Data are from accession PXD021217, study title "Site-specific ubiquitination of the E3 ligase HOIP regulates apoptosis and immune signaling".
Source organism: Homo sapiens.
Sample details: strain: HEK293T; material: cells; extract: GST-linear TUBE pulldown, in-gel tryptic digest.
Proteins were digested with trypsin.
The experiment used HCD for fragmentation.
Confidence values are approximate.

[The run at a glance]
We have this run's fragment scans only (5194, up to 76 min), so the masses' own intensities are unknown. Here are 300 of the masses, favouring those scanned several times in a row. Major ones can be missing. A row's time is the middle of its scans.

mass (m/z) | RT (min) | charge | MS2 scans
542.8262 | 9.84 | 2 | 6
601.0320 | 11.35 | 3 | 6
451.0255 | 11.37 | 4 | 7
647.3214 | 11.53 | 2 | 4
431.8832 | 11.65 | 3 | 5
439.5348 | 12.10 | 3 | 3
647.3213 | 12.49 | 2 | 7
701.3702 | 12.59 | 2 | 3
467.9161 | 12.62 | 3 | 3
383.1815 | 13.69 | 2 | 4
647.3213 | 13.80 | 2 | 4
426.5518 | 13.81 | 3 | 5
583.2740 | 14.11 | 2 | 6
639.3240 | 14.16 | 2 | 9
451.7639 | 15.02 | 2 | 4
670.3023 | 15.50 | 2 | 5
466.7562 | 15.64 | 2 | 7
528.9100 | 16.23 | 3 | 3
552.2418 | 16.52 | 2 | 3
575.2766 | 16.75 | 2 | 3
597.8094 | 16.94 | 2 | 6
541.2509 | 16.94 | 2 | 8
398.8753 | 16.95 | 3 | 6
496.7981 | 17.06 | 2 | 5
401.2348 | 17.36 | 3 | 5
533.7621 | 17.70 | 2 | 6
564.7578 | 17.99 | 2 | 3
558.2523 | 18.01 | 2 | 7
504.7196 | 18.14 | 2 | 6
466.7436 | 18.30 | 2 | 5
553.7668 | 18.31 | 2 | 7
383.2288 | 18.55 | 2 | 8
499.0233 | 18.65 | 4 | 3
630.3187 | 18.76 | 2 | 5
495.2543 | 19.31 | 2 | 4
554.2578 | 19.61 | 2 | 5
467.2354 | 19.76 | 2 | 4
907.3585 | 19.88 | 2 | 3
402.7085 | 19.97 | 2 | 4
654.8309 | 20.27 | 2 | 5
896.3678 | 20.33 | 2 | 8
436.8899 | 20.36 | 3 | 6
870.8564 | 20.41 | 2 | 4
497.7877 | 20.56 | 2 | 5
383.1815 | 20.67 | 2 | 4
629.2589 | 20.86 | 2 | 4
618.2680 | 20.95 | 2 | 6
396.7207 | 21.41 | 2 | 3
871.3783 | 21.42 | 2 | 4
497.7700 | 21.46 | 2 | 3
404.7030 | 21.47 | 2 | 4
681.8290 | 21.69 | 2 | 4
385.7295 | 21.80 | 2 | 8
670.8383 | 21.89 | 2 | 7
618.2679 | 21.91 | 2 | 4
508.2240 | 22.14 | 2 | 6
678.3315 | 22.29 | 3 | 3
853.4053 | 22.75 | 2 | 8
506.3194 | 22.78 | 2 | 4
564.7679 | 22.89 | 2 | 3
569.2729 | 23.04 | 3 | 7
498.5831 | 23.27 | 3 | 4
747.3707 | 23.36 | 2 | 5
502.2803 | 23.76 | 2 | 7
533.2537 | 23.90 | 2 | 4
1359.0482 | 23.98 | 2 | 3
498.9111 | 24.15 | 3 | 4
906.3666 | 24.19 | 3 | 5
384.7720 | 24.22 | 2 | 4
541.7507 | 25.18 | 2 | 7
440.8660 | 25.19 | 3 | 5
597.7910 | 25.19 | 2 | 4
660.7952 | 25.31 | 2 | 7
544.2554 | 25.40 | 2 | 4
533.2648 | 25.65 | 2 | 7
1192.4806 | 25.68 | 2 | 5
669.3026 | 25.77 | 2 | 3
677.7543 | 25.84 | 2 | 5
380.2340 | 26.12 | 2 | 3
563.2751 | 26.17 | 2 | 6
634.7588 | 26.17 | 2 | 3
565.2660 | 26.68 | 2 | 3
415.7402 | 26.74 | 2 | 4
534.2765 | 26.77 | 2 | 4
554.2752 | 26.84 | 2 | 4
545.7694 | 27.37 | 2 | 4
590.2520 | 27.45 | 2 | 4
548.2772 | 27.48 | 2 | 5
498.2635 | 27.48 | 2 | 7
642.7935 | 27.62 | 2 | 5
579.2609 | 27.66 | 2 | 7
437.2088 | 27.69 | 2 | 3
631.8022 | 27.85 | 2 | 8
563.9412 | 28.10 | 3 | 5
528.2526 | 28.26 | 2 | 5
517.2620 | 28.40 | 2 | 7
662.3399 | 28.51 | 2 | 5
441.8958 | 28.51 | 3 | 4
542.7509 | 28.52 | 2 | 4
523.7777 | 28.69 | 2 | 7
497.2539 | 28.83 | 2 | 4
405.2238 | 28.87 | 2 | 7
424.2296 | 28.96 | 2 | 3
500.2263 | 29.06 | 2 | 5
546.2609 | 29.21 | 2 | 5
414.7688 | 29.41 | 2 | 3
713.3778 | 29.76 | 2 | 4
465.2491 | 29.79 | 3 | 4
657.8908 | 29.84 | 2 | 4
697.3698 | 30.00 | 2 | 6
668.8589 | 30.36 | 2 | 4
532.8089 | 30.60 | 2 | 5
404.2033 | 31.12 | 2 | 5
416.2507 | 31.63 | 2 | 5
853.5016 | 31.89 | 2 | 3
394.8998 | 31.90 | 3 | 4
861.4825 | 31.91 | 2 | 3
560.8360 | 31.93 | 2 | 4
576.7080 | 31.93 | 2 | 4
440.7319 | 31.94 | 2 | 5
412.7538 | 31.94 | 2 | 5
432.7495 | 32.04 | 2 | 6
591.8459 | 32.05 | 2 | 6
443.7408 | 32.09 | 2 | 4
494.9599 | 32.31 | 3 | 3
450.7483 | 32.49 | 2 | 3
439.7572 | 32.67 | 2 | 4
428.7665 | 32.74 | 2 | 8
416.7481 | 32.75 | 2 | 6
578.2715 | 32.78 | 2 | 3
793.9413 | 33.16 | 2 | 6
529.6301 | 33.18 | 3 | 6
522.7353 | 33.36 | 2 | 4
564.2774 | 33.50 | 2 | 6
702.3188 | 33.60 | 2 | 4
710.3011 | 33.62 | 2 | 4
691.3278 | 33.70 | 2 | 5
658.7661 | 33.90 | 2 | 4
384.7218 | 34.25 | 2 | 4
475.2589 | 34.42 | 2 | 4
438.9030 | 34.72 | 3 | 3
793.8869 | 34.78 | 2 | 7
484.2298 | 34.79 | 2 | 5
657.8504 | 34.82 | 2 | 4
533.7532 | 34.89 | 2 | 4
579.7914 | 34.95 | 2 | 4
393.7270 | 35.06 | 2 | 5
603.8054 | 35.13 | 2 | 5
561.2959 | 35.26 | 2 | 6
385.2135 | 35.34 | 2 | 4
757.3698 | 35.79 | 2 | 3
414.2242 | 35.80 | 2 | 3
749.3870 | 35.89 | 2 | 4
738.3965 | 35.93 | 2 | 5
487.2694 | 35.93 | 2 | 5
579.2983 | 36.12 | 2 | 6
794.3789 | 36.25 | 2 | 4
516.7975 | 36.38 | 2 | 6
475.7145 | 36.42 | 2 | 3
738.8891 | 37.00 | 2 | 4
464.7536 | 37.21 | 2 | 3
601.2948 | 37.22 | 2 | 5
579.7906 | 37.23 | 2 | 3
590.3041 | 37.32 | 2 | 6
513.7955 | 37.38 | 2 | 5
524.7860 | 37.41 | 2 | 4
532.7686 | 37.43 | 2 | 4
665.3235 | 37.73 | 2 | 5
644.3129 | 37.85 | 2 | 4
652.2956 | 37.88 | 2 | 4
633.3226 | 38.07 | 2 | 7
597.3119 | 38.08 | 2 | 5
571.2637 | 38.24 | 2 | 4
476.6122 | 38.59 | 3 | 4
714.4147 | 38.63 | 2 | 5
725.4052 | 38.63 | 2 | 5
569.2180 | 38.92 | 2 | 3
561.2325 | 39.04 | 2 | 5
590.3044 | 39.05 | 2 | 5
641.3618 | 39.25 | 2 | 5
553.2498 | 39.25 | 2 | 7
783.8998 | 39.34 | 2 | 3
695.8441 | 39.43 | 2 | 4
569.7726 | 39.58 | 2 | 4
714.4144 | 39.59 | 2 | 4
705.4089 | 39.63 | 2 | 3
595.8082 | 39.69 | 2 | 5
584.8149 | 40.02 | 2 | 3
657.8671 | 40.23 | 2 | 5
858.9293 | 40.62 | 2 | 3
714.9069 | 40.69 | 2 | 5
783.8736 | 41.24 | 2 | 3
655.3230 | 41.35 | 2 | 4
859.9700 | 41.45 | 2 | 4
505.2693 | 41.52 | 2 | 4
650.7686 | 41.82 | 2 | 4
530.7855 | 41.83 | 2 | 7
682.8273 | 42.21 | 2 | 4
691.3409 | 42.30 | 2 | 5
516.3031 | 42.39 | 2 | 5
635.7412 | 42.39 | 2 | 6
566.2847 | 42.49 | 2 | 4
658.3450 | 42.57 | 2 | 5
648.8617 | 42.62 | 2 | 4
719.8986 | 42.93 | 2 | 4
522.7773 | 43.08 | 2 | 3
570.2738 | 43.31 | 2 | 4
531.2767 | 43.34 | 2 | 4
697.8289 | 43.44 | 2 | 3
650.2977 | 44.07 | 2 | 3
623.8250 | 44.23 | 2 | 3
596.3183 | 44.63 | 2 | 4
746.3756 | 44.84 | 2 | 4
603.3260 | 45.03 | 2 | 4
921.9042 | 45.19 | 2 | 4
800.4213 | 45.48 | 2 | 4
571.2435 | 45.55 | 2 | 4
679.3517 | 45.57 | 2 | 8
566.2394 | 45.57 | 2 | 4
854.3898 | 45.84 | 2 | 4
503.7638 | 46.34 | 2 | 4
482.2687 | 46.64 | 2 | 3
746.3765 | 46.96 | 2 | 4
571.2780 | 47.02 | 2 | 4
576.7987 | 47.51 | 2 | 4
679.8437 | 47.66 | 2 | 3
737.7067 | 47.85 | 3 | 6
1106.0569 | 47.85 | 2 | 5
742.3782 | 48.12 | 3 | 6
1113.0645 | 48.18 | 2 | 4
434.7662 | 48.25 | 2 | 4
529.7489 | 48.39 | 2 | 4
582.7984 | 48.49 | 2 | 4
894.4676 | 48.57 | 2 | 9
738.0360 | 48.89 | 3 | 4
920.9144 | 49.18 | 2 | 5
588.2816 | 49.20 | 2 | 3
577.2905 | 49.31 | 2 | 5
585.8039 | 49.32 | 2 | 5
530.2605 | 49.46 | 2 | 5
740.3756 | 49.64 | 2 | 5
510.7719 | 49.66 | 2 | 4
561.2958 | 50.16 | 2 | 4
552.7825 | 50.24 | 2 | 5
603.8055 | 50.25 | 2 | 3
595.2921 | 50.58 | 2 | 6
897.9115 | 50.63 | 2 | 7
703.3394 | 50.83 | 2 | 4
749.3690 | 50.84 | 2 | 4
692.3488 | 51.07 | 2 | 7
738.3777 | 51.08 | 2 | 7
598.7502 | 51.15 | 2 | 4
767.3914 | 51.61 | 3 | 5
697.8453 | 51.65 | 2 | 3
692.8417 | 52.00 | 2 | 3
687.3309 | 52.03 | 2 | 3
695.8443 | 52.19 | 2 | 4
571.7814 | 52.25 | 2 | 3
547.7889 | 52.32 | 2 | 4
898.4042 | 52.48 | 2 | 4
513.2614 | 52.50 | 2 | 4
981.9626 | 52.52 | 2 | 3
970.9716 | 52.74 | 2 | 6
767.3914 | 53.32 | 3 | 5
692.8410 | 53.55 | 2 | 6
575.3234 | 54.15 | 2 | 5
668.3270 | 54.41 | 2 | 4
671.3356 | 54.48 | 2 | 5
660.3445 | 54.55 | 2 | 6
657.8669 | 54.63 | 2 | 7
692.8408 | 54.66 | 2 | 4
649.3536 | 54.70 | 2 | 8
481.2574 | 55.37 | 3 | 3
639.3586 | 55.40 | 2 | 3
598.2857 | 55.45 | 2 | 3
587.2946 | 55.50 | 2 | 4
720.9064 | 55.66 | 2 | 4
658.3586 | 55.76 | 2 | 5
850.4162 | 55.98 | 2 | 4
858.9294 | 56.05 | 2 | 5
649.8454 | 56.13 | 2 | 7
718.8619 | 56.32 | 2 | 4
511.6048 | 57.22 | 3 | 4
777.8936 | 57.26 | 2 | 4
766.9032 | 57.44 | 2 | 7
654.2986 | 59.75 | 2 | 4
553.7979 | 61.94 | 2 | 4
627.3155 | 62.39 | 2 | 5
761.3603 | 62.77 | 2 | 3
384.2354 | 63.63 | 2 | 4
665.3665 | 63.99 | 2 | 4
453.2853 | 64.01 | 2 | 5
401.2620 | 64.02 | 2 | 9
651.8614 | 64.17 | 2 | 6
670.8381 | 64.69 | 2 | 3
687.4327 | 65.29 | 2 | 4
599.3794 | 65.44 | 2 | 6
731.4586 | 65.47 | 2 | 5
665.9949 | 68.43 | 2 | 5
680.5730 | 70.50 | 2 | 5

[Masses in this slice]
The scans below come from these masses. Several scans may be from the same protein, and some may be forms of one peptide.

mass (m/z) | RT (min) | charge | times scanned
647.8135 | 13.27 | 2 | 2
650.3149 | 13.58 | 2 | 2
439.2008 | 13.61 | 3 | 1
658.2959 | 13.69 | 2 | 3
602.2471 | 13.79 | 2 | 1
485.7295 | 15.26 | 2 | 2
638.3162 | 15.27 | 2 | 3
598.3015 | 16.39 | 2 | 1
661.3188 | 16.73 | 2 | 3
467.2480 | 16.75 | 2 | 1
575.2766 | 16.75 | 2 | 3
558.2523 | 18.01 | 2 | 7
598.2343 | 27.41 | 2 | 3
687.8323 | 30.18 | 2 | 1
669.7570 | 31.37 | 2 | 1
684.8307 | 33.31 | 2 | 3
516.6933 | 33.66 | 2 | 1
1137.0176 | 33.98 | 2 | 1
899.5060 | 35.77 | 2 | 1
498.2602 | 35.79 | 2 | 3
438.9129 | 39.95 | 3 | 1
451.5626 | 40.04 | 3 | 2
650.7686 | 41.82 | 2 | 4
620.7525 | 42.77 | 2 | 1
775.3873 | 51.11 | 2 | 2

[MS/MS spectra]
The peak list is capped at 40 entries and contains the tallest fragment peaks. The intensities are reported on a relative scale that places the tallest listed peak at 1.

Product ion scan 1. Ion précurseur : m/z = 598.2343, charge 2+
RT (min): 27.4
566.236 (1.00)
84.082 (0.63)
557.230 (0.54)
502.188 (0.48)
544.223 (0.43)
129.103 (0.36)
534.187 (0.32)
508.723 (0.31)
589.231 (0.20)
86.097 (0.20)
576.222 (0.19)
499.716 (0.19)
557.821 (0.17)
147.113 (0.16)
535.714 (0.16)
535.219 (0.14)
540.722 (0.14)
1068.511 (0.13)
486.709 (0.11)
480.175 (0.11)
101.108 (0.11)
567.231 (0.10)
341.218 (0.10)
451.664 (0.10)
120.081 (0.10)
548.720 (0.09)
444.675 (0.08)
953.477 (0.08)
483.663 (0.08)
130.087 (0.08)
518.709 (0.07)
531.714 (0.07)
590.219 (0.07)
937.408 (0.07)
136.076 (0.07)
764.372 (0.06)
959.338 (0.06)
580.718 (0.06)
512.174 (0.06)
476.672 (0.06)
Peak assignments: 84.082 (Imm-K-NH3) | 101.108 (a1+) | 120.081 (Imm-F) | 129.103 (y1-H2O+) | 130.087 (y1-NH3+) | 147.113 (y1+) | 451.664 (y7-H2O++) | 502.188 (y8-CH4SO++) | 534.187 (y8++) | 566.236 (p-CH4SO++) | 589.231 (y4+) | 590.219 (b5-NH3+)
Matches:
#1 KM(ox)ESDFEQK plus a calcium ion in place of two protons (+37.947 Da), site not determined (0.40)
#2 something unlisted (0.60)
Protein: Protein diaphanous homolog 1 (DIAPH1, O60610), if the peptide is right

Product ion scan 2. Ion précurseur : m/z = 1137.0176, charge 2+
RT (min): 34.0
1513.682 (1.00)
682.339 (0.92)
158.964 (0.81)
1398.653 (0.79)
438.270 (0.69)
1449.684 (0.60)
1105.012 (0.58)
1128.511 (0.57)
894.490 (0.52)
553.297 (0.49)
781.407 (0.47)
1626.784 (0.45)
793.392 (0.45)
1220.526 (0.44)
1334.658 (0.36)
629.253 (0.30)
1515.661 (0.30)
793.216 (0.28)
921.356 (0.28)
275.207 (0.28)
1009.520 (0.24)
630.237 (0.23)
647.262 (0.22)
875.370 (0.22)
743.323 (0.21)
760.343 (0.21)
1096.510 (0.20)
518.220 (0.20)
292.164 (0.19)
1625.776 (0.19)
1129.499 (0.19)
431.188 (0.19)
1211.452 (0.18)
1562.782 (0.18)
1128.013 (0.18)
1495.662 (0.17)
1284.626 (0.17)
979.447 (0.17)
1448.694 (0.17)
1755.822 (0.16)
Peak assignments: 275.207 (y2+) | 292.164 (internal-YK) | 431.188 (b4+) | 438.270 (y3+) | 518.220 (b5+) | 553.297 (y4+) | 629.253 (b6-H2O+) | 630.237 (b6-NH3+) | 647.262 (b6+) | 682.339 (y5+) | 743.323 (b7-NH3+) | 760.343 (b7+) | 781.407 (y6+) | 875.370 (b8+) | 894.490 (y7+) | 1009.520 (y8+) | 1105.012 (p-CH4SO++) | 1128.013 (p-H2O++) | 1334.658 (y11-CH4SO+) | 1398.653 (y11+) | 1449.684 (y12-CH4SO+) | 1495.662 (y12-H2O+) | 1513.682 (y12+) | 1755.822 (y14+)
Matches:
#1 TSQNSELN(deam)NM(ox)QDLVEDYKK (0.98)
Protein: Keratin, type II cytoskeletal 2 epidermal (KRT2, P35908) (or a close relative), a common contaminant

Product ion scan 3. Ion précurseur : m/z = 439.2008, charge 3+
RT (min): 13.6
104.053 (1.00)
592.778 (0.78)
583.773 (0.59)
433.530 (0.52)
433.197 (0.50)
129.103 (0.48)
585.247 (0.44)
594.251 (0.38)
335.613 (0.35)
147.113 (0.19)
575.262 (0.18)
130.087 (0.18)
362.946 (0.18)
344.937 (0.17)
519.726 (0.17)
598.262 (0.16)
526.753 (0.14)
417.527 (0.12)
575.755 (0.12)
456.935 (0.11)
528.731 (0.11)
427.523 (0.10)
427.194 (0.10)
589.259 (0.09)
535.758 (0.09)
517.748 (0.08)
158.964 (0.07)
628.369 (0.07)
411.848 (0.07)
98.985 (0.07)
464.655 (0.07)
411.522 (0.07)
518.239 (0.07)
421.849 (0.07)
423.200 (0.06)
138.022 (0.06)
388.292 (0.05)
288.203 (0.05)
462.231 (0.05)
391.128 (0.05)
Peak assignments: 104.053 (Imm-M) | 129.103 (y1-H2O+) | 130.087 (y1-NH3+) | 147.113 (y1+) | 388.292 (y3+) | 391.128 (b6-H2O++) | 433.197 (p-H2O+++) | 433.530 (p-NH3+++) | 462.231 (y7-H2O++) | 464.655 (b7++) | 526.753 (y8-H2O++) | 535.758 (y8++) | 583.773 (y9-H2O++) | 585.247 (b9++) | 592.778 (y9++)
Matches:
#1 MNEEKEELKK, carrying a calcium ion in place of two protons (+37.947 Da) at an undetermined site (0.30)
#2 something unlisted (0.70)
Protein: TNFAIP3-interacting protein 1 (TNIP1, Q15025), if the peptide is right

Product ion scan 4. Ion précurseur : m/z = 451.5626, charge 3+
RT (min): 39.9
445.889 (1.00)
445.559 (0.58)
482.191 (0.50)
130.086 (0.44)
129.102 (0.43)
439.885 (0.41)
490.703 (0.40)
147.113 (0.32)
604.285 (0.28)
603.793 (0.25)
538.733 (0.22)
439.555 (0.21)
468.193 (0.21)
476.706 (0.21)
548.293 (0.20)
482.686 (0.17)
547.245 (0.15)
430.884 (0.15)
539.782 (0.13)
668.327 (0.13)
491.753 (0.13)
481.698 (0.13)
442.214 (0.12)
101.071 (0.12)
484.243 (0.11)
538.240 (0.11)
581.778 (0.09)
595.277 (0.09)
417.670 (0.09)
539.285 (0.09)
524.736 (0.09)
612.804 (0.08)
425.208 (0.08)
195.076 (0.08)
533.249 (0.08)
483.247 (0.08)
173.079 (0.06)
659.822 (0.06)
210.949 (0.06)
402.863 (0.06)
Peak assignments: 101.071 (a1+) | 129.102 (y1-H2O+) | 130.086 (y1-NH3+) | 147.113 (y1+) | 442.214 (y7++) | 445.559 (p-H2O+++) | 445.889 (p-NH3+++) | 491.753 (y8++) | 539.285 (y9-H2O++) | 539.782 (y9-NH3++) | 548.293 (y9++) | 612.804 (y10++)
Matches:
#1 QELVTQNELLK plus a calcium ion in place of two protons (+37.947 Da), site not determined (0.90)
Protein: TNFAIP3-interacting protein 1 (TNIP1, Q15025)

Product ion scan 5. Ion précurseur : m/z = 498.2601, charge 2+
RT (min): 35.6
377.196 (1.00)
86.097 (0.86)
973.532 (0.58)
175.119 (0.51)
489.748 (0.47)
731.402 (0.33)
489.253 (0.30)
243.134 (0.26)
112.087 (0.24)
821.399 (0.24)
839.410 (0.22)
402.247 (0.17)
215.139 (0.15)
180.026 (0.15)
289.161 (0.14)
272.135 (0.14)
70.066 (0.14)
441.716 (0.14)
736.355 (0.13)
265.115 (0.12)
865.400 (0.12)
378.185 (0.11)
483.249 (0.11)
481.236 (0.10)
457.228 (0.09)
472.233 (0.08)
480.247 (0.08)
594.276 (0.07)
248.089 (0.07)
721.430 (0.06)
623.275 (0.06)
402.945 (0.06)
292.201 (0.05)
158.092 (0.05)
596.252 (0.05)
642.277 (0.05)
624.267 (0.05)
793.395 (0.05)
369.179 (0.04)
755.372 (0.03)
Peak assignments: 112.087 (Imm-R-NH3) | 158.092 (y1-NH3+) | 175.119 (y1+) | 272.135 (b2+) | 402.247 (y3+) | 489.253 (p-H2O++) | 489.748 (p-NH3++) | 594.276 (b5+) | 821.399 (b7+) | 839.410 (y7+)
Matches:
#1 RS(fo)HGQVQR (0.90)
Protein: Ribosome biogenesis protein BOP1 (BOP1, Q14137)

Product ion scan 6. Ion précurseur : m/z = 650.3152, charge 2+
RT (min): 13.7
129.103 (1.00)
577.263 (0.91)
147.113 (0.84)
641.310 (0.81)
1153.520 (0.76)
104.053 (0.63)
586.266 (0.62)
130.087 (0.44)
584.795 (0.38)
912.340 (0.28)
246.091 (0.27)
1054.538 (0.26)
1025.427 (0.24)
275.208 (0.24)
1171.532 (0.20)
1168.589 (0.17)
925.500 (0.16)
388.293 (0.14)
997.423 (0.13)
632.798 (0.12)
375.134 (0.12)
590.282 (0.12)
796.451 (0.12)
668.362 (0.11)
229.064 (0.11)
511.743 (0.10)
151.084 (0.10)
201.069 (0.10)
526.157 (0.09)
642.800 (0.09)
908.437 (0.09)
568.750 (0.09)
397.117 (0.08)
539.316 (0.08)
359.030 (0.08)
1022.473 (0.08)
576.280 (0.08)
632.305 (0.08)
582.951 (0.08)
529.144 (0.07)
Peak assignments: none
Matches: no peptide assigned

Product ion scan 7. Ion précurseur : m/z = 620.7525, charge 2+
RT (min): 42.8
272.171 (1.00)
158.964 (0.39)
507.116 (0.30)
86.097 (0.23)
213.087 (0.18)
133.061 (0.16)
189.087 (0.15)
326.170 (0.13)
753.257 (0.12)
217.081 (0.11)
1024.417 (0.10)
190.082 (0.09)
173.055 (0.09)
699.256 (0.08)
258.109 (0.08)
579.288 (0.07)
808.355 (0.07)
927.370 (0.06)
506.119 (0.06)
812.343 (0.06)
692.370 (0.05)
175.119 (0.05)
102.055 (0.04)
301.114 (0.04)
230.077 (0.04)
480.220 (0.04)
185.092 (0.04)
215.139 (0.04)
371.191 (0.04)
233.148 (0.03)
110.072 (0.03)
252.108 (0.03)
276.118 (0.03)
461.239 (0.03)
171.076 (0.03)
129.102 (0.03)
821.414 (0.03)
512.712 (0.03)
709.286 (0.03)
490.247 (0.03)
Peak assignments: 86.097 (Imm-L/I) | 102.055 (Imm-E) | 175.119 (y1+) | 185.092 (internal-PD-CO) | 189.087 (a2+) | 213.087 (internal-PD) | 217.081 (b2+) | 272.171 (y2+) | 326.170 (internal-PDL) | 512.712 (y8++) | 699.256 (y5+) | 753.257 (internal-PDLYC[+45.9877]D) | 812.343 (y6+) | 927.370 (y7+) | 1024.417 (y8+)
Matches:
#1 SEPDLYC[+45.9877]DPR (0.90)
Protein: Plakophilin-1 (PKP1, Q13835)

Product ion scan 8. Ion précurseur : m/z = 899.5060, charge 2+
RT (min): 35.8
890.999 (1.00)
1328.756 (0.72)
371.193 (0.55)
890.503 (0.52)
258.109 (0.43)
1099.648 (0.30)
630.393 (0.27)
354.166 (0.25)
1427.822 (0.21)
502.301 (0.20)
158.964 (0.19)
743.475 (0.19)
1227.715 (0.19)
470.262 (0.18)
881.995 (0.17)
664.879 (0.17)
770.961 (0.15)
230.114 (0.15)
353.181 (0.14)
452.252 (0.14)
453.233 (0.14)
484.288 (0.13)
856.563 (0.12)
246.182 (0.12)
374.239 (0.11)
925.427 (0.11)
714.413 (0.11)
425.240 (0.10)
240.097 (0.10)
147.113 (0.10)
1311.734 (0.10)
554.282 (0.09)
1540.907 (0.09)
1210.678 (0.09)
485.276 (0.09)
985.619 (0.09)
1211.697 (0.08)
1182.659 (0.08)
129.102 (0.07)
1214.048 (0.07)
Against scan 4, this peptide measures about 445.33 Da heavier. Recurring here: that scan's y1+. Shifted by that mass, divided by the ion's charge: that scan's y7++ to 664.879 (y11++ here), y8++ to 714.413 (y12++ here), y9++ to 770.961 (y13++ here).
Peak assignments: 129.102 (y1-H2O+) | 147.113 (y1+) | 230.114 (a2+) | 240.097 (b2-H2O+) | 246.182 (y2+) | 258.109 (b2+) | 353.181 (b3-H2O+) | 354.166 (b3-NH3+) | 371.193 (b3+) | 374.239 (y3+) | 452.252 (b4-H2O+) | 453.233 (b4-NH3+) | 470.262 (b4+) | 484.288 (y4-H2O+) | 485.276 (y4-NH3+) | 502.301 (y4+) | 554.282 (b5-NH3+) | 630.393 (y5+) | 664.879 (y11++) | 714.413 (y12++) | 743.475 (y6+) | 770.961 (y13++) | 856.563 (y7+) | 890.503 (p-H2O++) | 890.999 (p-NH3++) | 925.427 (b8-NH3+) | 1099.648 (y9+) | 1210.678 (y10-NH3+) | 1227.715 (y10+) | 1311.734 (y11-NH3+) | 1328.756 (y11+) | 1427.822 (y12+) | 1540.907 (y13+)
Matches:
#1 QELVTQNELLKQQVK (0.99)
Protein: TNFAIP3-interacting protein 1 (TNIP1, Q15025)

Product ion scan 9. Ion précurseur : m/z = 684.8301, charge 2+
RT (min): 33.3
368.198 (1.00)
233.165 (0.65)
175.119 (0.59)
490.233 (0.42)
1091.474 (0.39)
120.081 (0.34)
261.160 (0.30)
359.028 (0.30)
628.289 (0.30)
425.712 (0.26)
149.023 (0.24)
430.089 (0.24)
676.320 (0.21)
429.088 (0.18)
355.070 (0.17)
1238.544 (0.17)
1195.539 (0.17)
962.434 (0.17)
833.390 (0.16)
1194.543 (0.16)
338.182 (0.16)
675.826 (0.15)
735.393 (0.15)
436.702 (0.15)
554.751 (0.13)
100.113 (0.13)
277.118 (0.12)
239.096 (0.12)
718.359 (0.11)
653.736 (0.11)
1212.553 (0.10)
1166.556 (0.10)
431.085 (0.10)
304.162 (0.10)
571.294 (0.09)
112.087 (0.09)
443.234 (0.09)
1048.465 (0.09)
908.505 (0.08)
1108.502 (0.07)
Peak assignments: 112.087 (Imm-R-NH3) | 120.081 (Imm-F) | 175.119 (y1+) | 233.165 (a2+) | 261.160 (b2+) | 277.118 (internal-FE) | 304.162 (y2+) | 368.198 (y5++) | 425.712 (y6++) | 443.234 (y3-NH3+) | 490.233 (y7++) | 554.751 (y8++) | 571.294 (y4-NH3+) | 628.289 (y9++) | 675.826 (p-H2O++) | 676.320 (p-NH3++) | 718.359 (y5-NH3+) | 735.393 (y5+) | 833.390 (y6-NH3+) | 962.434 (y7-NH3+) | 1048.465 (b8-NH3+) | 1091.474 (y8-NH3+) | 1108.502 (y8+) | 1194.543 (b9+) | 1195.539 (b9+ iso1) | 1238.544 (y9-NH3+)
Matches:
#1 IFEEDFQRER (0.99)
Protein: TNFAIP3-interacting protein 1 (TNIP1, Q15025)

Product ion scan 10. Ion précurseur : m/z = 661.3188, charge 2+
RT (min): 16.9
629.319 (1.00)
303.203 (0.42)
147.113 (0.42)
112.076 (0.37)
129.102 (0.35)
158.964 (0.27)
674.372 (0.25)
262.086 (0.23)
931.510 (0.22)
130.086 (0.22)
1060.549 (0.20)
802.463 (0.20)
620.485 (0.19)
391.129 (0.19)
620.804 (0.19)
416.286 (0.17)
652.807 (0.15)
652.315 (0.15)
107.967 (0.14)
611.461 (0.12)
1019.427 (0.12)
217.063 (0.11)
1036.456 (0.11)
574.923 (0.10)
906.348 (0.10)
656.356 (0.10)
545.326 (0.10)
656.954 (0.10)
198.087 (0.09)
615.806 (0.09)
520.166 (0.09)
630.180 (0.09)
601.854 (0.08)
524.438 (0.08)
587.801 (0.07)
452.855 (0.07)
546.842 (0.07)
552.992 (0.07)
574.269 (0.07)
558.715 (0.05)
Peak assignments: 129.102 (y1-H2O+) | 130.086 (y1-NH3+) | 147.113 (y1+) | 198.087 (b2-CH4SO+) | 262.086 (b2+) | 303.203 (y2+) | 391.129 (b3+) | 416.286 (y3+) | 520.166 (b4+) | 545.326 (y4+) | 587.801 (y9++) | 629.319 (p-CH4SO++) | 652.315 (p-H2O++) | 652.807 (p-NH3++) | 656.356 (y5-H2O+) | 674.372 (y5+) | 802.463 (y6+) | 906.348 (b7+) | 931.510 (y7+) | 1019.427 (b8+) | 1060.549 (y8+)
Matches:
#1 M(ox)NEEKEELK(fo)K (0.90)
Protein: TNFAIP3-interacting protein 1 (TNIP1, Q15025)

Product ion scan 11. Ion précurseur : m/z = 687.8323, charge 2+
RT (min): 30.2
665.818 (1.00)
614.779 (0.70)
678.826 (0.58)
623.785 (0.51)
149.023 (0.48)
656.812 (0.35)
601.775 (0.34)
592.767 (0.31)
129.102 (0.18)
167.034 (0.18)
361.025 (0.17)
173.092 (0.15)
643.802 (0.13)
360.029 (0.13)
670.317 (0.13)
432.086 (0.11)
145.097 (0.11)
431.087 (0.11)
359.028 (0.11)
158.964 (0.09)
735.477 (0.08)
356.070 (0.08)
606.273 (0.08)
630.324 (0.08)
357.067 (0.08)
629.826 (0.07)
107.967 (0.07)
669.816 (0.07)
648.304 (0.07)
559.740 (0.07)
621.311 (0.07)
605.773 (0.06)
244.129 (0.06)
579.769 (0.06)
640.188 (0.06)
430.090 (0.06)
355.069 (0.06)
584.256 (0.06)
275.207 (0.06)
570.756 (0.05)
Peak assignments: 129.102 (y1-H2O+) | 145.097 (a2+) | 173.092 (b2+) | 244.129 (b3+) | 275.207 (y2+) | 605.773 (b11-H2O++) | 606.273 (b11-NH3++) | 614.779 (b11++) | 640.188 (b6+) | 678.826 (p-H2O++) | 735.477 (y6+)
Matches:
#1 TAAENDFVTLKK, carrying a calcium ion in place of two protons (+37.947 Da) at an undetermined site (0.40)
#2 something unlisted (0.60)
Protein: Keratin, type II cytoskeletal 2 epidermal (KRT2, P35908) (or a close relative), a common contaminant, if the peptide is right

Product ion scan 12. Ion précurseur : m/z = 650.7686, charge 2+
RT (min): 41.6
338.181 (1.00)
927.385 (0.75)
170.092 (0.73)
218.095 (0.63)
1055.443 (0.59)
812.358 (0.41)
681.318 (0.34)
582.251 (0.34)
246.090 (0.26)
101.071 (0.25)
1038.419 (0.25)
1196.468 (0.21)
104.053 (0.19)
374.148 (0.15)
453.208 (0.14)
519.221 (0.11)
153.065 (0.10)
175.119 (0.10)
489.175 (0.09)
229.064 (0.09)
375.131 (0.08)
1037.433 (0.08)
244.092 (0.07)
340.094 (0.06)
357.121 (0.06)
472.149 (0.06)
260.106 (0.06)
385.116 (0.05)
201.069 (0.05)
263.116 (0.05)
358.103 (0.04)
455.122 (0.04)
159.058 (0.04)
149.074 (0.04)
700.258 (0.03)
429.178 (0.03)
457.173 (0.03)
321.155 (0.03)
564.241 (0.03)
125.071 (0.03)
Peak assignments: 101.071 (Imm-Q) | 104.053 (Imm-M) | 175.119 (y1+) | 218.095 (a2+) | 229.064 (b2-NH3+) | 244.092 (internal-QD) | 246.090 (b2+) | 260.106 (internal-MQ) | 321.155 (y2-NH3+) | 338.181 (y2+) | 357.121 (b3-NH3+) | 374.148 (b3+) | 375.131 (internal-MQD) | 453.208 (y3+) | 472.149 (b4-NH3+) | 489.175 (b4+) | 519.221 (y8-H2O++) | 564.241 (y4-H2O+) | 582.251 (y4+) | 681.318 (y5+) | 812.358 (y6+) | 927.385 (y7+) | 1037.433 (y8-H2O+) | 1038.419 (y8-NH3+) | 1055.443 (y8+)
Matches:
#1 NMQDMVEDYR (0.99)
Protein: Keratin, type II cytoskeletal 1 (KRT1, P04264) (or a close relative), a common contaminant

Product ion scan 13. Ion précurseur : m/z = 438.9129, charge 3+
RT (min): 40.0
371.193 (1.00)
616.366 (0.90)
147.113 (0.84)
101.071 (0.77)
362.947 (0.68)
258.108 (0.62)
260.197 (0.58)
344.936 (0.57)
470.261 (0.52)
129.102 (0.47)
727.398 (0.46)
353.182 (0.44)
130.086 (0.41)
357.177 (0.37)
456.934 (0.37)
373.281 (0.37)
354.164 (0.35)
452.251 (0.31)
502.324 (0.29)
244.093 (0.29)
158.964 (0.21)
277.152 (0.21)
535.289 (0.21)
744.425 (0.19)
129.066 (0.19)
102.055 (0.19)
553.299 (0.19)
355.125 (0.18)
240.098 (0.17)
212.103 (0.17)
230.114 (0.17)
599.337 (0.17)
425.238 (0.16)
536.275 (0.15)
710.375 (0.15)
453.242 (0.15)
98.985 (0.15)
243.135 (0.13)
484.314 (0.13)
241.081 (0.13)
Against scan 8, the neutral mass is about 483.28 Da lighter. The peaks in common include that scan's b2+, b3+, b4+ and y1+. Shifted by that mass: that scan's y6+ to 260.197 (y2+ here), y7+ to 373.281 (y3+ here), y9+ to 616.366 (y5+ here), y10+ to 744.425 (y6+ here).
Peak assignments: 101.071 (a1+) | 102.055 (Imm-E) | 129.102 (y1-H2O+) | 130.086 (y1-NH3+) | 147.113 (y1+) | 230.114 (a2+) | 240.098 (b2-H2O+) | 241.081 (b2-NH3+) | 243.135 (internal-EL) | 244.093 (internal-NE) | 258.108 (b2+) | 260.197 (y2+) | 353.182 (b3-H2O+) | 354.164 (b3-NH3+) | 357.177 (internal-NEL) | 371.193 (b3+) | 373.281 (y3+) | 452.251 (b4-H2O+) | 470.261 (b4+) | 484.314 (y4-H2O+) | 502.324 (y4+) | 553.299 (b5-H2O+) | 599.337 (y5-NH3+) | 616.366 (y5+) | 727.398 (y6-NH3+) | 744.425 (y6+)
Matches:
#1 QELVTQNELLK (0.99)
Protein: TNFAIP3-interacting protein 1 (TNIP1, Q15025)

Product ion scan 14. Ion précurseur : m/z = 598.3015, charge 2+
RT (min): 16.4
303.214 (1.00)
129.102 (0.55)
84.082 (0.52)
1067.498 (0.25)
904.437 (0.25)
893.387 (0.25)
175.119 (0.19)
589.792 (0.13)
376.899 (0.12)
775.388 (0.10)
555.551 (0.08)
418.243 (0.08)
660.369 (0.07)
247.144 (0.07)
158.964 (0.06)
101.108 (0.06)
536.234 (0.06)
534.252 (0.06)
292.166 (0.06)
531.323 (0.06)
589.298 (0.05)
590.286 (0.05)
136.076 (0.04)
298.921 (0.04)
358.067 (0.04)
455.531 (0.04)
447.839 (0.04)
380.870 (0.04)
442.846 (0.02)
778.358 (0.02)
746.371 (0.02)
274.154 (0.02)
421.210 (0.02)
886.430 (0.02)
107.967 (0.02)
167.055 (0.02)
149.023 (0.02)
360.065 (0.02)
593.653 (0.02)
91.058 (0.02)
Peak assignments: 84.082 (Imm-K-NH3) | 101.108 (a1+) | 136.076 (Imm-Y) | 175.119 (y1+) | 274.154 (b2-H2O+) | 292.166 (b2+) | 303.214 (y2+) | 418.243 (y3+) | 421.210 (b3+) | 531.323 (y4+) | 534.252 (y8++) | 536.234 (b4+) | 589.298 (p-H2O++) | 589.792 (p-NH3++) | 660.369 (y5+) | 775.388 (y6+) | 778.358 (b6+) | 886.430 (y7-H2O+) | 893.387 (b7+) | 904.437 (y7+) | 1067.498 (y8+)
Matches:
#1 KYEDEIN(deam)KR (0.99)
Protein: Keratin, type II cytoskeletal 1 (KRT1, P04264) (or a close relative), a common contaminant

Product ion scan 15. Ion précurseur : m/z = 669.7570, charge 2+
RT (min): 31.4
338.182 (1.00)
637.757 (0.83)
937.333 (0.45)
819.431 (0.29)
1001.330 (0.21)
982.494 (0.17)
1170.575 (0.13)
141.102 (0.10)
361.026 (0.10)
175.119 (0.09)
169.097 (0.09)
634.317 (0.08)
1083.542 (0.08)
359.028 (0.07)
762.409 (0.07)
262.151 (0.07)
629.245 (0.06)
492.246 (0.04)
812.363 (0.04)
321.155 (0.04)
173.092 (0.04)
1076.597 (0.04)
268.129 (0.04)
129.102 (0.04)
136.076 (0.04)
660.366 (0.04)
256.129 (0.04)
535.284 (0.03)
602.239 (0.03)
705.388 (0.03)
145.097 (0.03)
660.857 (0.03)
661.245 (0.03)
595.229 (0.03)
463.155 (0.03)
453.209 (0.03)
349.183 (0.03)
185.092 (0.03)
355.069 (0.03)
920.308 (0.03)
Peak assignments: 136.076 (Imm-Y) | 175.119 (y1+) | 321.155 (y2-NH3+) | 338.182 (y2+) | 453.209 (y3+) | 463.155 (b4-CH4SO+) | 637.757 (p-CH4SO++) | 661.245 (p-NH3++) | 812.363 (y6+) | 937.333 (b8-CH4SO+) | 1001.330 (b8+)
Matches:
#1 NM(ox)QDMVEDYR plus a sodium ion in place of a proton (+21.982 Da), site not determined (0.30)
#2 NMQDM(ox)VEDYR, carrying a sodium ion in place of a proton (+21.982 Da) at an undetermined site (0.05)
#3 something unlisted (0.65)
The doubt is over which residue is modified.
Protein: Keratin, type II cytoskeletal 1 (KRT1, P04264) (or a close relative), a common contaminant, if the peptide is right

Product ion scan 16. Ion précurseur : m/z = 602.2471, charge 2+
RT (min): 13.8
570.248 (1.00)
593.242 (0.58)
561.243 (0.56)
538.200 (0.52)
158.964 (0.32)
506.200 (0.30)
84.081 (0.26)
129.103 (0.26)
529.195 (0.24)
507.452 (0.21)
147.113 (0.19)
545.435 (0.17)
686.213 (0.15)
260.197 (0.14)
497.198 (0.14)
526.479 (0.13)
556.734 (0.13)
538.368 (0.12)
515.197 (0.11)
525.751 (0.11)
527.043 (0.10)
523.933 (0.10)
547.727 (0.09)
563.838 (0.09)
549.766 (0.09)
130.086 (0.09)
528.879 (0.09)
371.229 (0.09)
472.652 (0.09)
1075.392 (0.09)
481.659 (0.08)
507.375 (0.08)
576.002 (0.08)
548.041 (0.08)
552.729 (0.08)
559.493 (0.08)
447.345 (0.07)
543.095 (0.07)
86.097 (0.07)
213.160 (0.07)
Peak assignments: 84.081 (Imm-K-NH3) | 86.097 (Imm-L/I) | 129.103 (y1-H2O+) | 130.086 (y1-NH3+) | 147.113 (y1+) | 260.197 (y2+) | 371.229 (y3-H2O+) | 472.652 (b7++) | 529.195 (b8++) | 570.248 (p-CH4SO++) | 593.242 (p-H2O++) | 686.213 (b5+)
Matches:
#1 M(ox)NEEKEELK with a calcium ion in place of two protons (+37.947 Da) (unlocalised) (0.30)
#2 something unlisted (0.70)
Protein: TNFAIP3-interacting protein 1 (TNIP1, Q15025), if the peptide is right

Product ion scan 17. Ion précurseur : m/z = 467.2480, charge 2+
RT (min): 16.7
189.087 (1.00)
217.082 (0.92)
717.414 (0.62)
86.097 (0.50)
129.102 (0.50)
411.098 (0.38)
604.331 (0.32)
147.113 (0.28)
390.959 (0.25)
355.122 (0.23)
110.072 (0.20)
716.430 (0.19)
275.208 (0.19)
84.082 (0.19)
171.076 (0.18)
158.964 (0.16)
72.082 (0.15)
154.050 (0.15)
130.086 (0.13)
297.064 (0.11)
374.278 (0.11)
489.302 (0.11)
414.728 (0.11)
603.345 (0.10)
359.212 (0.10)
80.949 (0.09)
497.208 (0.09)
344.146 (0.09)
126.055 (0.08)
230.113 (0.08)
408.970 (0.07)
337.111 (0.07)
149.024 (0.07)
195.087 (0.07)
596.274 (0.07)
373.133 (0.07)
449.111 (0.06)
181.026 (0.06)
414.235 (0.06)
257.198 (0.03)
Peak assignments: 72.082 (Imm-V) | 84.082 (Imm-K-NH3) | 86.097 (Imm-L/I) | 129.102 (y1-H2O+) | 130.086 (y1-NH3+) | 147.113 (y1+) | 189.087 (a2+) | 217.082 (b2+) | 257.198 (y2-H2O+) | 275.208 (y2+) | 344.146 (internal-IDN(deam)) | 359.212 (y6++) | 374.278 (y3+) | 414.728 (y7-H2O++) | 489.302 (y4+) | 604.331 (y5+) | 717.414 (y6+)
Matches:
#1 SEIDN(deam)VKK (0.99)
Protein: Keratin, type II cytoskeletal 1 (KRT1, P04264) (or a close relative), a common contaminant

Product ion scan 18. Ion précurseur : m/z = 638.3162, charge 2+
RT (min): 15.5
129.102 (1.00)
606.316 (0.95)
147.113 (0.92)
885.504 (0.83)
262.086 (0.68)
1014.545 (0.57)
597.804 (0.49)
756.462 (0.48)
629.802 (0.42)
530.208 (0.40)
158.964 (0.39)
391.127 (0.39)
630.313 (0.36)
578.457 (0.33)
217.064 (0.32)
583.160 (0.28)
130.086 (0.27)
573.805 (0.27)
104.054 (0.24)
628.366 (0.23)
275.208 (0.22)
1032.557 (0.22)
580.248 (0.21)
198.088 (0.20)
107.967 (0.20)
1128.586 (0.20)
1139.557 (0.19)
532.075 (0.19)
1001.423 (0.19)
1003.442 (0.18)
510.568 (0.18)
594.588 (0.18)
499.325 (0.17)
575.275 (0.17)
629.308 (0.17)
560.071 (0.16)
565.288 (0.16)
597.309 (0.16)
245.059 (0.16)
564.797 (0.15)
Compared with scan 10, this peptide measures about 46.01 Da lighter. Shared peaks include scan 10's b2+, b3+ and y1+. Moved by the same mass: scan 10's y4+ to 499.325, y5+ to 628.366, y6+ to 756.462, y7+ to 885.504, y8+ to 1014.545.
Peak assignments: 104.054 (Imm-M) | 129.102 (y1-H2O+) | 130.086 (y1-NH3+) | 147.113 (y1+) | 198.088 (b2-CH4SO+) | 245.059 (b2-NH3+) | 262.086 (b2+) | 275.208 (y2+) | 391.127 (b3+) | 499.325 (y4+) | 564.797 (y9++) | 606.316 (p-CH4SO++) | 628.366 (y5+) | 629.308 (p-H2O++) | 629.802 (p-NH3++) | 756.462 (y6+) | 885.504 (y7+) | 1001.423 (b8+) | 1014.545 (y8+) | 1128.586 (y9+)
Matches:
#1 M(ox)NEEKEE(-h2o)LKK (0.75)
#2 M(ox)NEEKE(-h2o)ELKK (0.10)
The doubt is over which residue is modified.
Protein: TNFAIP3-interacting protein 1 (TNIP1, Q15025)

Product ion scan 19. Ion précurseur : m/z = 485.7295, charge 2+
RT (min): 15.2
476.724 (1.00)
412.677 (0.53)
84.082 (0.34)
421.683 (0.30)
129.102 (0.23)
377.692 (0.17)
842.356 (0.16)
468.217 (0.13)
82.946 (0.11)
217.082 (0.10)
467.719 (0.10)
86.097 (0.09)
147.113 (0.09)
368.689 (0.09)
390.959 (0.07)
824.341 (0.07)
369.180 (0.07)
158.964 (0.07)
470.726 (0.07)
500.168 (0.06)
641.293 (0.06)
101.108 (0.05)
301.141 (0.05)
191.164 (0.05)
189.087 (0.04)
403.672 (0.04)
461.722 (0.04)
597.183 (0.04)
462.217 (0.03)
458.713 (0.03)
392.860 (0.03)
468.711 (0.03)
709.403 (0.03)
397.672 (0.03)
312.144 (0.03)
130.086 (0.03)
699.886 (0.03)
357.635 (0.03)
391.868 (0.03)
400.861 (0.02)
Against scan 17, this peptide measures about 36.96 Da heavier. Shared peaks include scan 17's b2+ and y1+. Moved by the same mass, divided by the ion's charge: that scan's y5+ to 641.293, y6++ to 377.692.
Peak assignments: 84.082 (Imm-K-NH3) | 86.097 (Imm-L/I) | 101.108 (Imm-K) | 129.102 (y1-H2O+) | 130.086 (y1-NH3+) | 147.113 (y1+) | 189.087 (a2+) | 217.082 (b2+) | 312.144 (y5-H2O++) | 368.689 (y6-H2O++) | 369.180 (y6-NH3++) | 377.692 (y6++) | 403.672 (b7-H2O++) | 412.677 (b7++) | 476.724 (p-H2O++) | 597.183 (b5+) | 641.293 (y5+) | 824.341 (b7+)
Matches:
#1 SEIDNVKK + a calcium ion in place of two protons (+37.947 Da) (site open) (0.90)
Protein: Keratin, type II cytoskeletal 1 (KRT1, P04264) (or a close relative), a common contaminant

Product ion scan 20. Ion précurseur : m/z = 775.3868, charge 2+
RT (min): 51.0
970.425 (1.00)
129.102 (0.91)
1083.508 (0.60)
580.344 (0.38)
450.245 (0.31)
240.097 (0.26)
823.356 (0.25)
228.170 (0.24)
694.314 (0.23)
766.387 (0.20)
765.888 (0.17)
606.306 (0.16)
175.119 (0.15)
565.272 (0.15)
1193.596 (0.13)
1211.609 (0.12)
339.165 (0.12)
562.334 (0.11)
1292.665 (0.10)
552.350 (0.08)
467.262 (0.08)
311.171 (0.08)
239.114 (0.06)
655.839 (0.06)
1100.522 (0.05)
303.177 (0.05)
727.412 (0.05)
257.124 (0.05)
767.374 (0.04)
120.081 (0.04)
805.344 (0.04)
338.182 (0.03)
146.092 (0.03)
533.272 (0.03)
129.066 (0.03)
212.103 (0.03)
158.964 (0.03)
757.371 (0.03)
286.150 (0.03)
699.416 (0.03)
Peak assignments: 120.081 (Imm-F) | 175.119 (y1+) | 212.103 (a2+) | 228.170 (internal-VK) | 240.097 (b2+) | 286.150 (y2-NH3+) | 303.177 (y2+) | 311.171 (a3+) | 339.165 (b3+) | 450.245 (y3+) | 467.262 (b4+) | 552.350 (a5+) | 562.334 (b5-H2O+) | 565.272 (y4+) | 580.344 (b5+) | 606.306 (y9++) | 655.839 (y10++) | 694.314 (y5+) | 699.416 (a6+) | 727.412 (b6+) | 766.387 (p-H2O++) | 805.344 (y6-H2O+) | 823.356 (y6+) | 970.425 (y7+) | 1083.508 (y8+) | 1100.522 (b9+) | 1193.596 (y9-H2O+) | 1211.609 (y9+) | 1292.665 (y10-H2O+)
Matches:
#1 (pyro)-QQVKIFEEDFQR (0.99)
Protein: TNFAIP3-interacting protein 1 (TNIP1, Q15025)

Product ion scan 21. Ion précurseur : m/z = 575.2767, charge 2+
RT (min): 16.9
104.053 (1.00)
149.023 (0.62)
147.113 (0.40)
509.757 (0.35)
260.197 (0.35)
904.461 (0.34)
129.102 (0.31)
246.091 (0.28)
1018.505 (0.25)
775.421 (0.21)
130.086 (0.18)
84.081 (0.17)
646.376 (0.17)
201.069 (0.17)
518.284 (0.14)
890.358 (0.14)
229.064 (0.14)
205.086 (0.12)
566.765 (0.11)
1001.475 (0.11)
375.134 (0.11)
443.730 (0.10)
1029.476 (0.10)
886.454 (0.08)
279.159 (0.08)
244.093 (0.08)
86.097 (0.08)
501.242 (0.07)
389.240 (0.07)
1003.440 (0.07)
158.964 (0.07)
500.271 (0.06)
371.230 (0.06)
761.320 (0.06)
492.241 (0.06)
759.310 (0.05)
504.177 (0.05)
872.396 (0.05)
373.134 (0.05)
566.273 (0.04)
Peak assignments: 84.081 (Imm-K-NH3) | 86.097 (Imm-L/I) | 104.053 (Imm-M) | 129.102 (y1-H2O+) | 130.086 (y1-NH3+) | 147.113 (y1+) | 229.064 (b2-NH3+) | 244.093 (internal-NE) | 246.091 (b2+) | 260.197 (y2+) | 371.230 (y3-H2O+) | 373.134 (internal-NEE) | 375.134 (b3+) | 389.240 (y3+) | 443.730 (y7-H2O++) | 500.271 (y4-H2O+) | 501.242 (y8-NH3++) | 504.177 (b4+) | 509.757 (y8++) | 518.284 (y4+) | 566.273 (p-H2O++) | 566.765 (p-NH3++) | 646.376 (y5+) | 761.320 (b6+) | 775.421 (y6+) | 886.454 (y7-H2O+) | 890.358 (b7+) | 904.461 (y7+) | 1001.475 (y8-NH3+) | 1003.440 (b8+) | 1018.505 (y8+)
Matches:
#1 MNEEKEELK (0.99)
Protein: TNFAIP3-interacting protein 1 (TNIP1, Q15025)

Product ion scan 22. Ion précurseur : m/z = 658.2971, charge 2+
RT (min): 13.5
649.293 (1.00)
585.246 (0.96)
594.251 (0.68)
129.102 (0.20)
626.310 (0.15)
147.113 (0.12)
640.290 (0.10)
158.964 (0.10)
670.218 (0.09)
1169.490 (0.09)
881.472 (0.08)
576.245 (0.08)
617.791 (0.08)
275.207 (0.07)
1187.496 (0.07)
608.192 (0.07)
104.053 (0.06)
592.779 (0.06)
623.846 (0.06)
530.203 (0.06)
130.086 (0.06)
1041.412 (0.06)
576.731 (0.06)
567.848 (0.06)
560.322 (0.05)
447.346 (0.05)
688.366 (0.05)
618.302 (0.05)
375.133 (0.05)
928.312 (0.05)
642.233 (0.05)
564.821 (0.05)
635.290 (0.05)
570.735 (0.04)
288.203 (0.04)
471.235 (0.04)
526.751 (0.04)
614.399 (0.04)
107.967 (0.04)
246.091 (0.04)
Against scan 21, the neutral mass is about 166.04 Da heavier. Shared peaks include that scan's b2+, b3+ and y1+. Shifted by that mass, divided by the ion's charge: that scan's b8+ to 1169.490 (b9+ here), y8++ to 592.779 (y9++ here).
Peak assignments: 104.053 (Imm-M) | 129.102 (y1-H2O+) | 130.086 (y1-NH3+) | 147.113 (y1+) | 246.091 (b2+) | 275.207 (y2+) | 375.133 (b3+) | 471.235 (y7++) | 526.751 (y8-H2O++) | 576.245 (b9-H2O++) | 576.731 (b9-NH3++) | 585.246 (b9++) | 592.779 (y9++) | 649.293 (p-H2O++) | 928.312 (b7+) | 1169.490 (b9+)
Matches:
#1 MNEEKEELKK and a calcium ion in place of two protons (+37.947 Da), position not fixed by the fragments (0.90)
Protein: TNFAIP3-interacting protein 1 (TNIP1, Q15025)

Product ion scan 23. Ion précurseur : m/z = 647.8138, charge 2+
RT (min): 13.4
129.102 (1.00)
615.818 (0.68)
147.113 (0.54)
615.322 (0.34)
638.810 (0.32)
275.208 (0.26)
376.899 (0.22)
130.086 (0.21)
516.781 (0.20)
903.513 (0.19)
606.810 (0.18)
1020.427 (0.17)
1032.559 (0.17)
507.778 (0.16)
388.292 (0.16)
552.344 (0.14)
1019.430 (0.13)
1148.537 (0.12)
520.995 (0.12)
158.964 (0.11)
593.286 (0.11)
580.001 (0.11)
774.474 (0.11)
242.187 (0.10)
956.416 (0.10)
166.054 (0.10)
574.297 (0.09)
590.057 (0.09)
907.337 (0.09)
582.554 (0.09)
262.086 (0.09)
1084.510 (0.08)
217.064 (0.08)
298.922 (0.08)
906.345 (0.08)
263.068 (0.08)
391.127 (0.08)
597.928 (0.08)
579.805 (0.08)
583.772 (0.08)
Relative to scan 22, this peptide measures about 20.97 Da lighter. Shared peaks include that scan's y1+ and y2+. Moved by the same mass: that scan's b7+ to 907.337.
Peak assignments: 129.102 (y1-H2O+) | 130.086 (y1-NH3+) | 147.113 (y1+) | 263.068 (b2+) | 275.208 (y2+) | 388.292 (y3+) | 507.778 (y8-H2O++) | 516.781 (y8++) | 574.297 (y9++) | 615.818 (p-CH4SO++) | 638.810 (p-H2O++) | 774.474 (y6+) | 903.513 (y7+) | 907.337 (b7+) | 956.416 (b8-CH4SO+) | 1020.427 (b8+) | 1032.559 (y8+) | 1084.510 (b9-CH4SO+)
Matches:
#1 M(ox)N(deam)EEKEELKK (0.99)
Protein: TNFAIP3-interacting protein 1 (TNIP1, Q15025)

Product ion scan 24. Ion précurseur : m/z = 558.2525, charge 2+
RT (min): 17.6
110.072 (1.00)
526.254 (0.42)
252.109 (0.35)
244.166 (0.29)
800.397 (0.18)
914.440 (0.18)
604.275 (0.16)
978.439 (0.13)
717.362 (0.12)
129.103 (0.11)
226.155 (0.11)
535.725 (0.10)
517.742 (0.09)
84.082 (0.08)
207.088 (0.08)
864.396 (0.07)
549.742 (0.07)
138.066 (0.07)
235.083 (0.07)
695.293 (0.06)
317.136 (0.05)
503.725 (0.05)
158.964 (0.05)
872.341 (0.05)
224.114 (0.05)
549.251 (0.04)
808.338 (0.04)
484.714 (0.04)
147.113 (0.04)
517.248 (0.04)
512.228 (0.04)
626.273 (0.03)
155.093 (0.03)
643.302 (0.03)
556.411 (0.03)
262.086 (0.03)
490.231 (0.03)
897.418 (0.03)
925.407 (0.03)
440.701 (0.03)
Peak assignments: none
Matches: none found

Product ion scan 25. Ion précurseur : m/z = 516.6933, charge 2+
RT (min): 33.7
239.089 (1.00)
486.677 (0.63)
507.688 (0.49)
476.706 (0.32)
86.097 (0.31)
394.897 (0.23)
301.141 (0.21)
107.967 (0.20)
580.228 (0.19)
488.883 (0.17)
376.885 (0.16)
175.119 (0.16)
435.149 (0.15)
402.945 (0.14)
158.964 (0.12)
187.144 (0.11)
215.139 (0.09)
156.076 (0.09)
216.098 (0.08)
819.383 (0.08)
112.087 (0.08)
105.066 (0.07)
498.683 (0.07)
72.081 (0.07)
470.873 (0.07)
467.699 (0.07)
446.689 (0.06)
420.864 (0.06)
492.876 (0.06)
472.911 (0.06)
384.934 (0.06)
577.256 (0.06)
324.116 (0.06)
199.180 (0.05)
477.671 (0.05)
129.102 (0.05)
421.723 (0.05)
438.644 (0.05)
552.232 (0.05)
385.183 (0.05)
Peak assignments: none
Matches: unidentified

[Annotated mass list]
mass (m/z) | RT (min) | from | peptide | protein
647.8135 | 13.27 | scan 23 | M(ox)N(deam)EEKEELKK | TNIP1
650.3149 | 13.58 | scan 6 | no label | -
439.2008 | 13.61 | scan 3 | MNEEKEELKK with a calcium ion in place of two protons (+37.947 Da); the site is not settled (only a guess) | TNIP1, if the peptide is right
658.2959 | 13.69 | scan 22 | MNEEKEELKK, carrying a calcium ion in place of two protons (+37.947 Da) at an undetermined site | TNIP1
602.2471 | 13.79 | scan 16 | M(ox)NEEKEELK + a calcium ion in place of two protons (+37.947 Da) (site open) (only a guess) | TNIP1, if the peptide is right
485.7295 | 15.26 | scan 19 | SEIDNVKK plus a calcium ion in place of two protons (+37.947 Da), site not determined | KRT1 (or a close relative), a contaminant
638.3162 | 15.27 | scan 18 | M(ox)NEEKEE(-h2o)LKK (site uncertain) | TNIP1
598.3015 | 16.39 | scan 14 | KYEDEIN(deam)KR | KRT1 (or a close relative), a contaminant
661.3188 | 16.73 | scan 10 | M(ox)NEEKEELK(fo)K | TNIP1
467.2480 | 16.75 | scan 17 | SEIDN(deam)VKK | KRT1 (or a close relative), a contaminant
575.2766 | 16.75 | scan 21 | MNEEKEELK | TNIP1
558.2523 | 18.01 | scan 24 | no label | -
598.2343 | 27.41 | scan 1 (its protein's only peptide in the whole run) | KM(ox)ESDFEQK, carrying a calcium ion in place of two protons (+37.947 Da) at an undetermined site (only a guess) | DIAPH1, if the peptide is right (rests on one peptide)
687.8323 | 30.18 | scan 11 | TAAENDFVTLKK, carrying a calcium ion in place of two protons (+37.947 Da) at an undetermined site (only a guess) | KRT2 (or a close relative), a contaminant, if the peptide is right
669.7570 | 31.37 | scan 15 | NM(ox)QDMVEDYR, carrying a sodium ion in place of a proton (+21.982 Da) at an undetermined site (only a guess) | KRT1 (or a close relative), a contaminant, if the peptide is right
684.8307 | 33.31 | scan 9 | IFEEDFQRER | TNIP1
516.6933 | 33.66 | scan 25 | no label | -
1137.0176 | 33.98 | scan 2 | TSQNSELN(deam)NM(ox)QDLVEDYKK | KRT2 (or a close relative), a contaminant
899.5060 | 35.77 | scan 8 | QELVTQNELLKQQVK | TNIP1
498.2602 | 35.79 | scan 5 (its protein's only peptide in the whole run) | RS(fo)HGQVQR | BOP1 (rests on one peptide)
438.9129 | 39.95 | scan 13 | QELVTQNELLK | TNIP1
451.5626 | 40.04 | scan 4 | QELVTQNELLK, carrying a calcium ion in place of two protons (+37.947 Da) at an undetermined site | TNIP1
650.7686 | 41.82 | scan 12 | NMQDMVEDYR | KRT1 (or a close relative), a contaminant
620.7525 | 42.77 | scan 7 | SEPDLYC[+45.9877]DPR | PKP1
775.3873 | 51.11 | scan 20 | (pyro)-QQVKIFEEDFQR | TNIP1

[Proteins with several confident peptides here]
- Scans 4, 8, 9, 10, 13, 18, 20, 21, 22 and 23: 6 peptides of TNFAIP3-interacting protein 1 (TNIP1, Q15025). These scans cover residues 453-477 and 483-492 of its 636 residues. Scans 3 and 16 may belong here too.
- Scans 12, 14, 17 and 19: 3 peptides of Keratin, type II cytoskeletal 1 (KRT1, P04264), a common contaminant. These scans cover residues 258-267, 269-277 and 410-417 of its 644 residues. 1 of the peptides could also come from a close relative. Scan 15 may belong here too.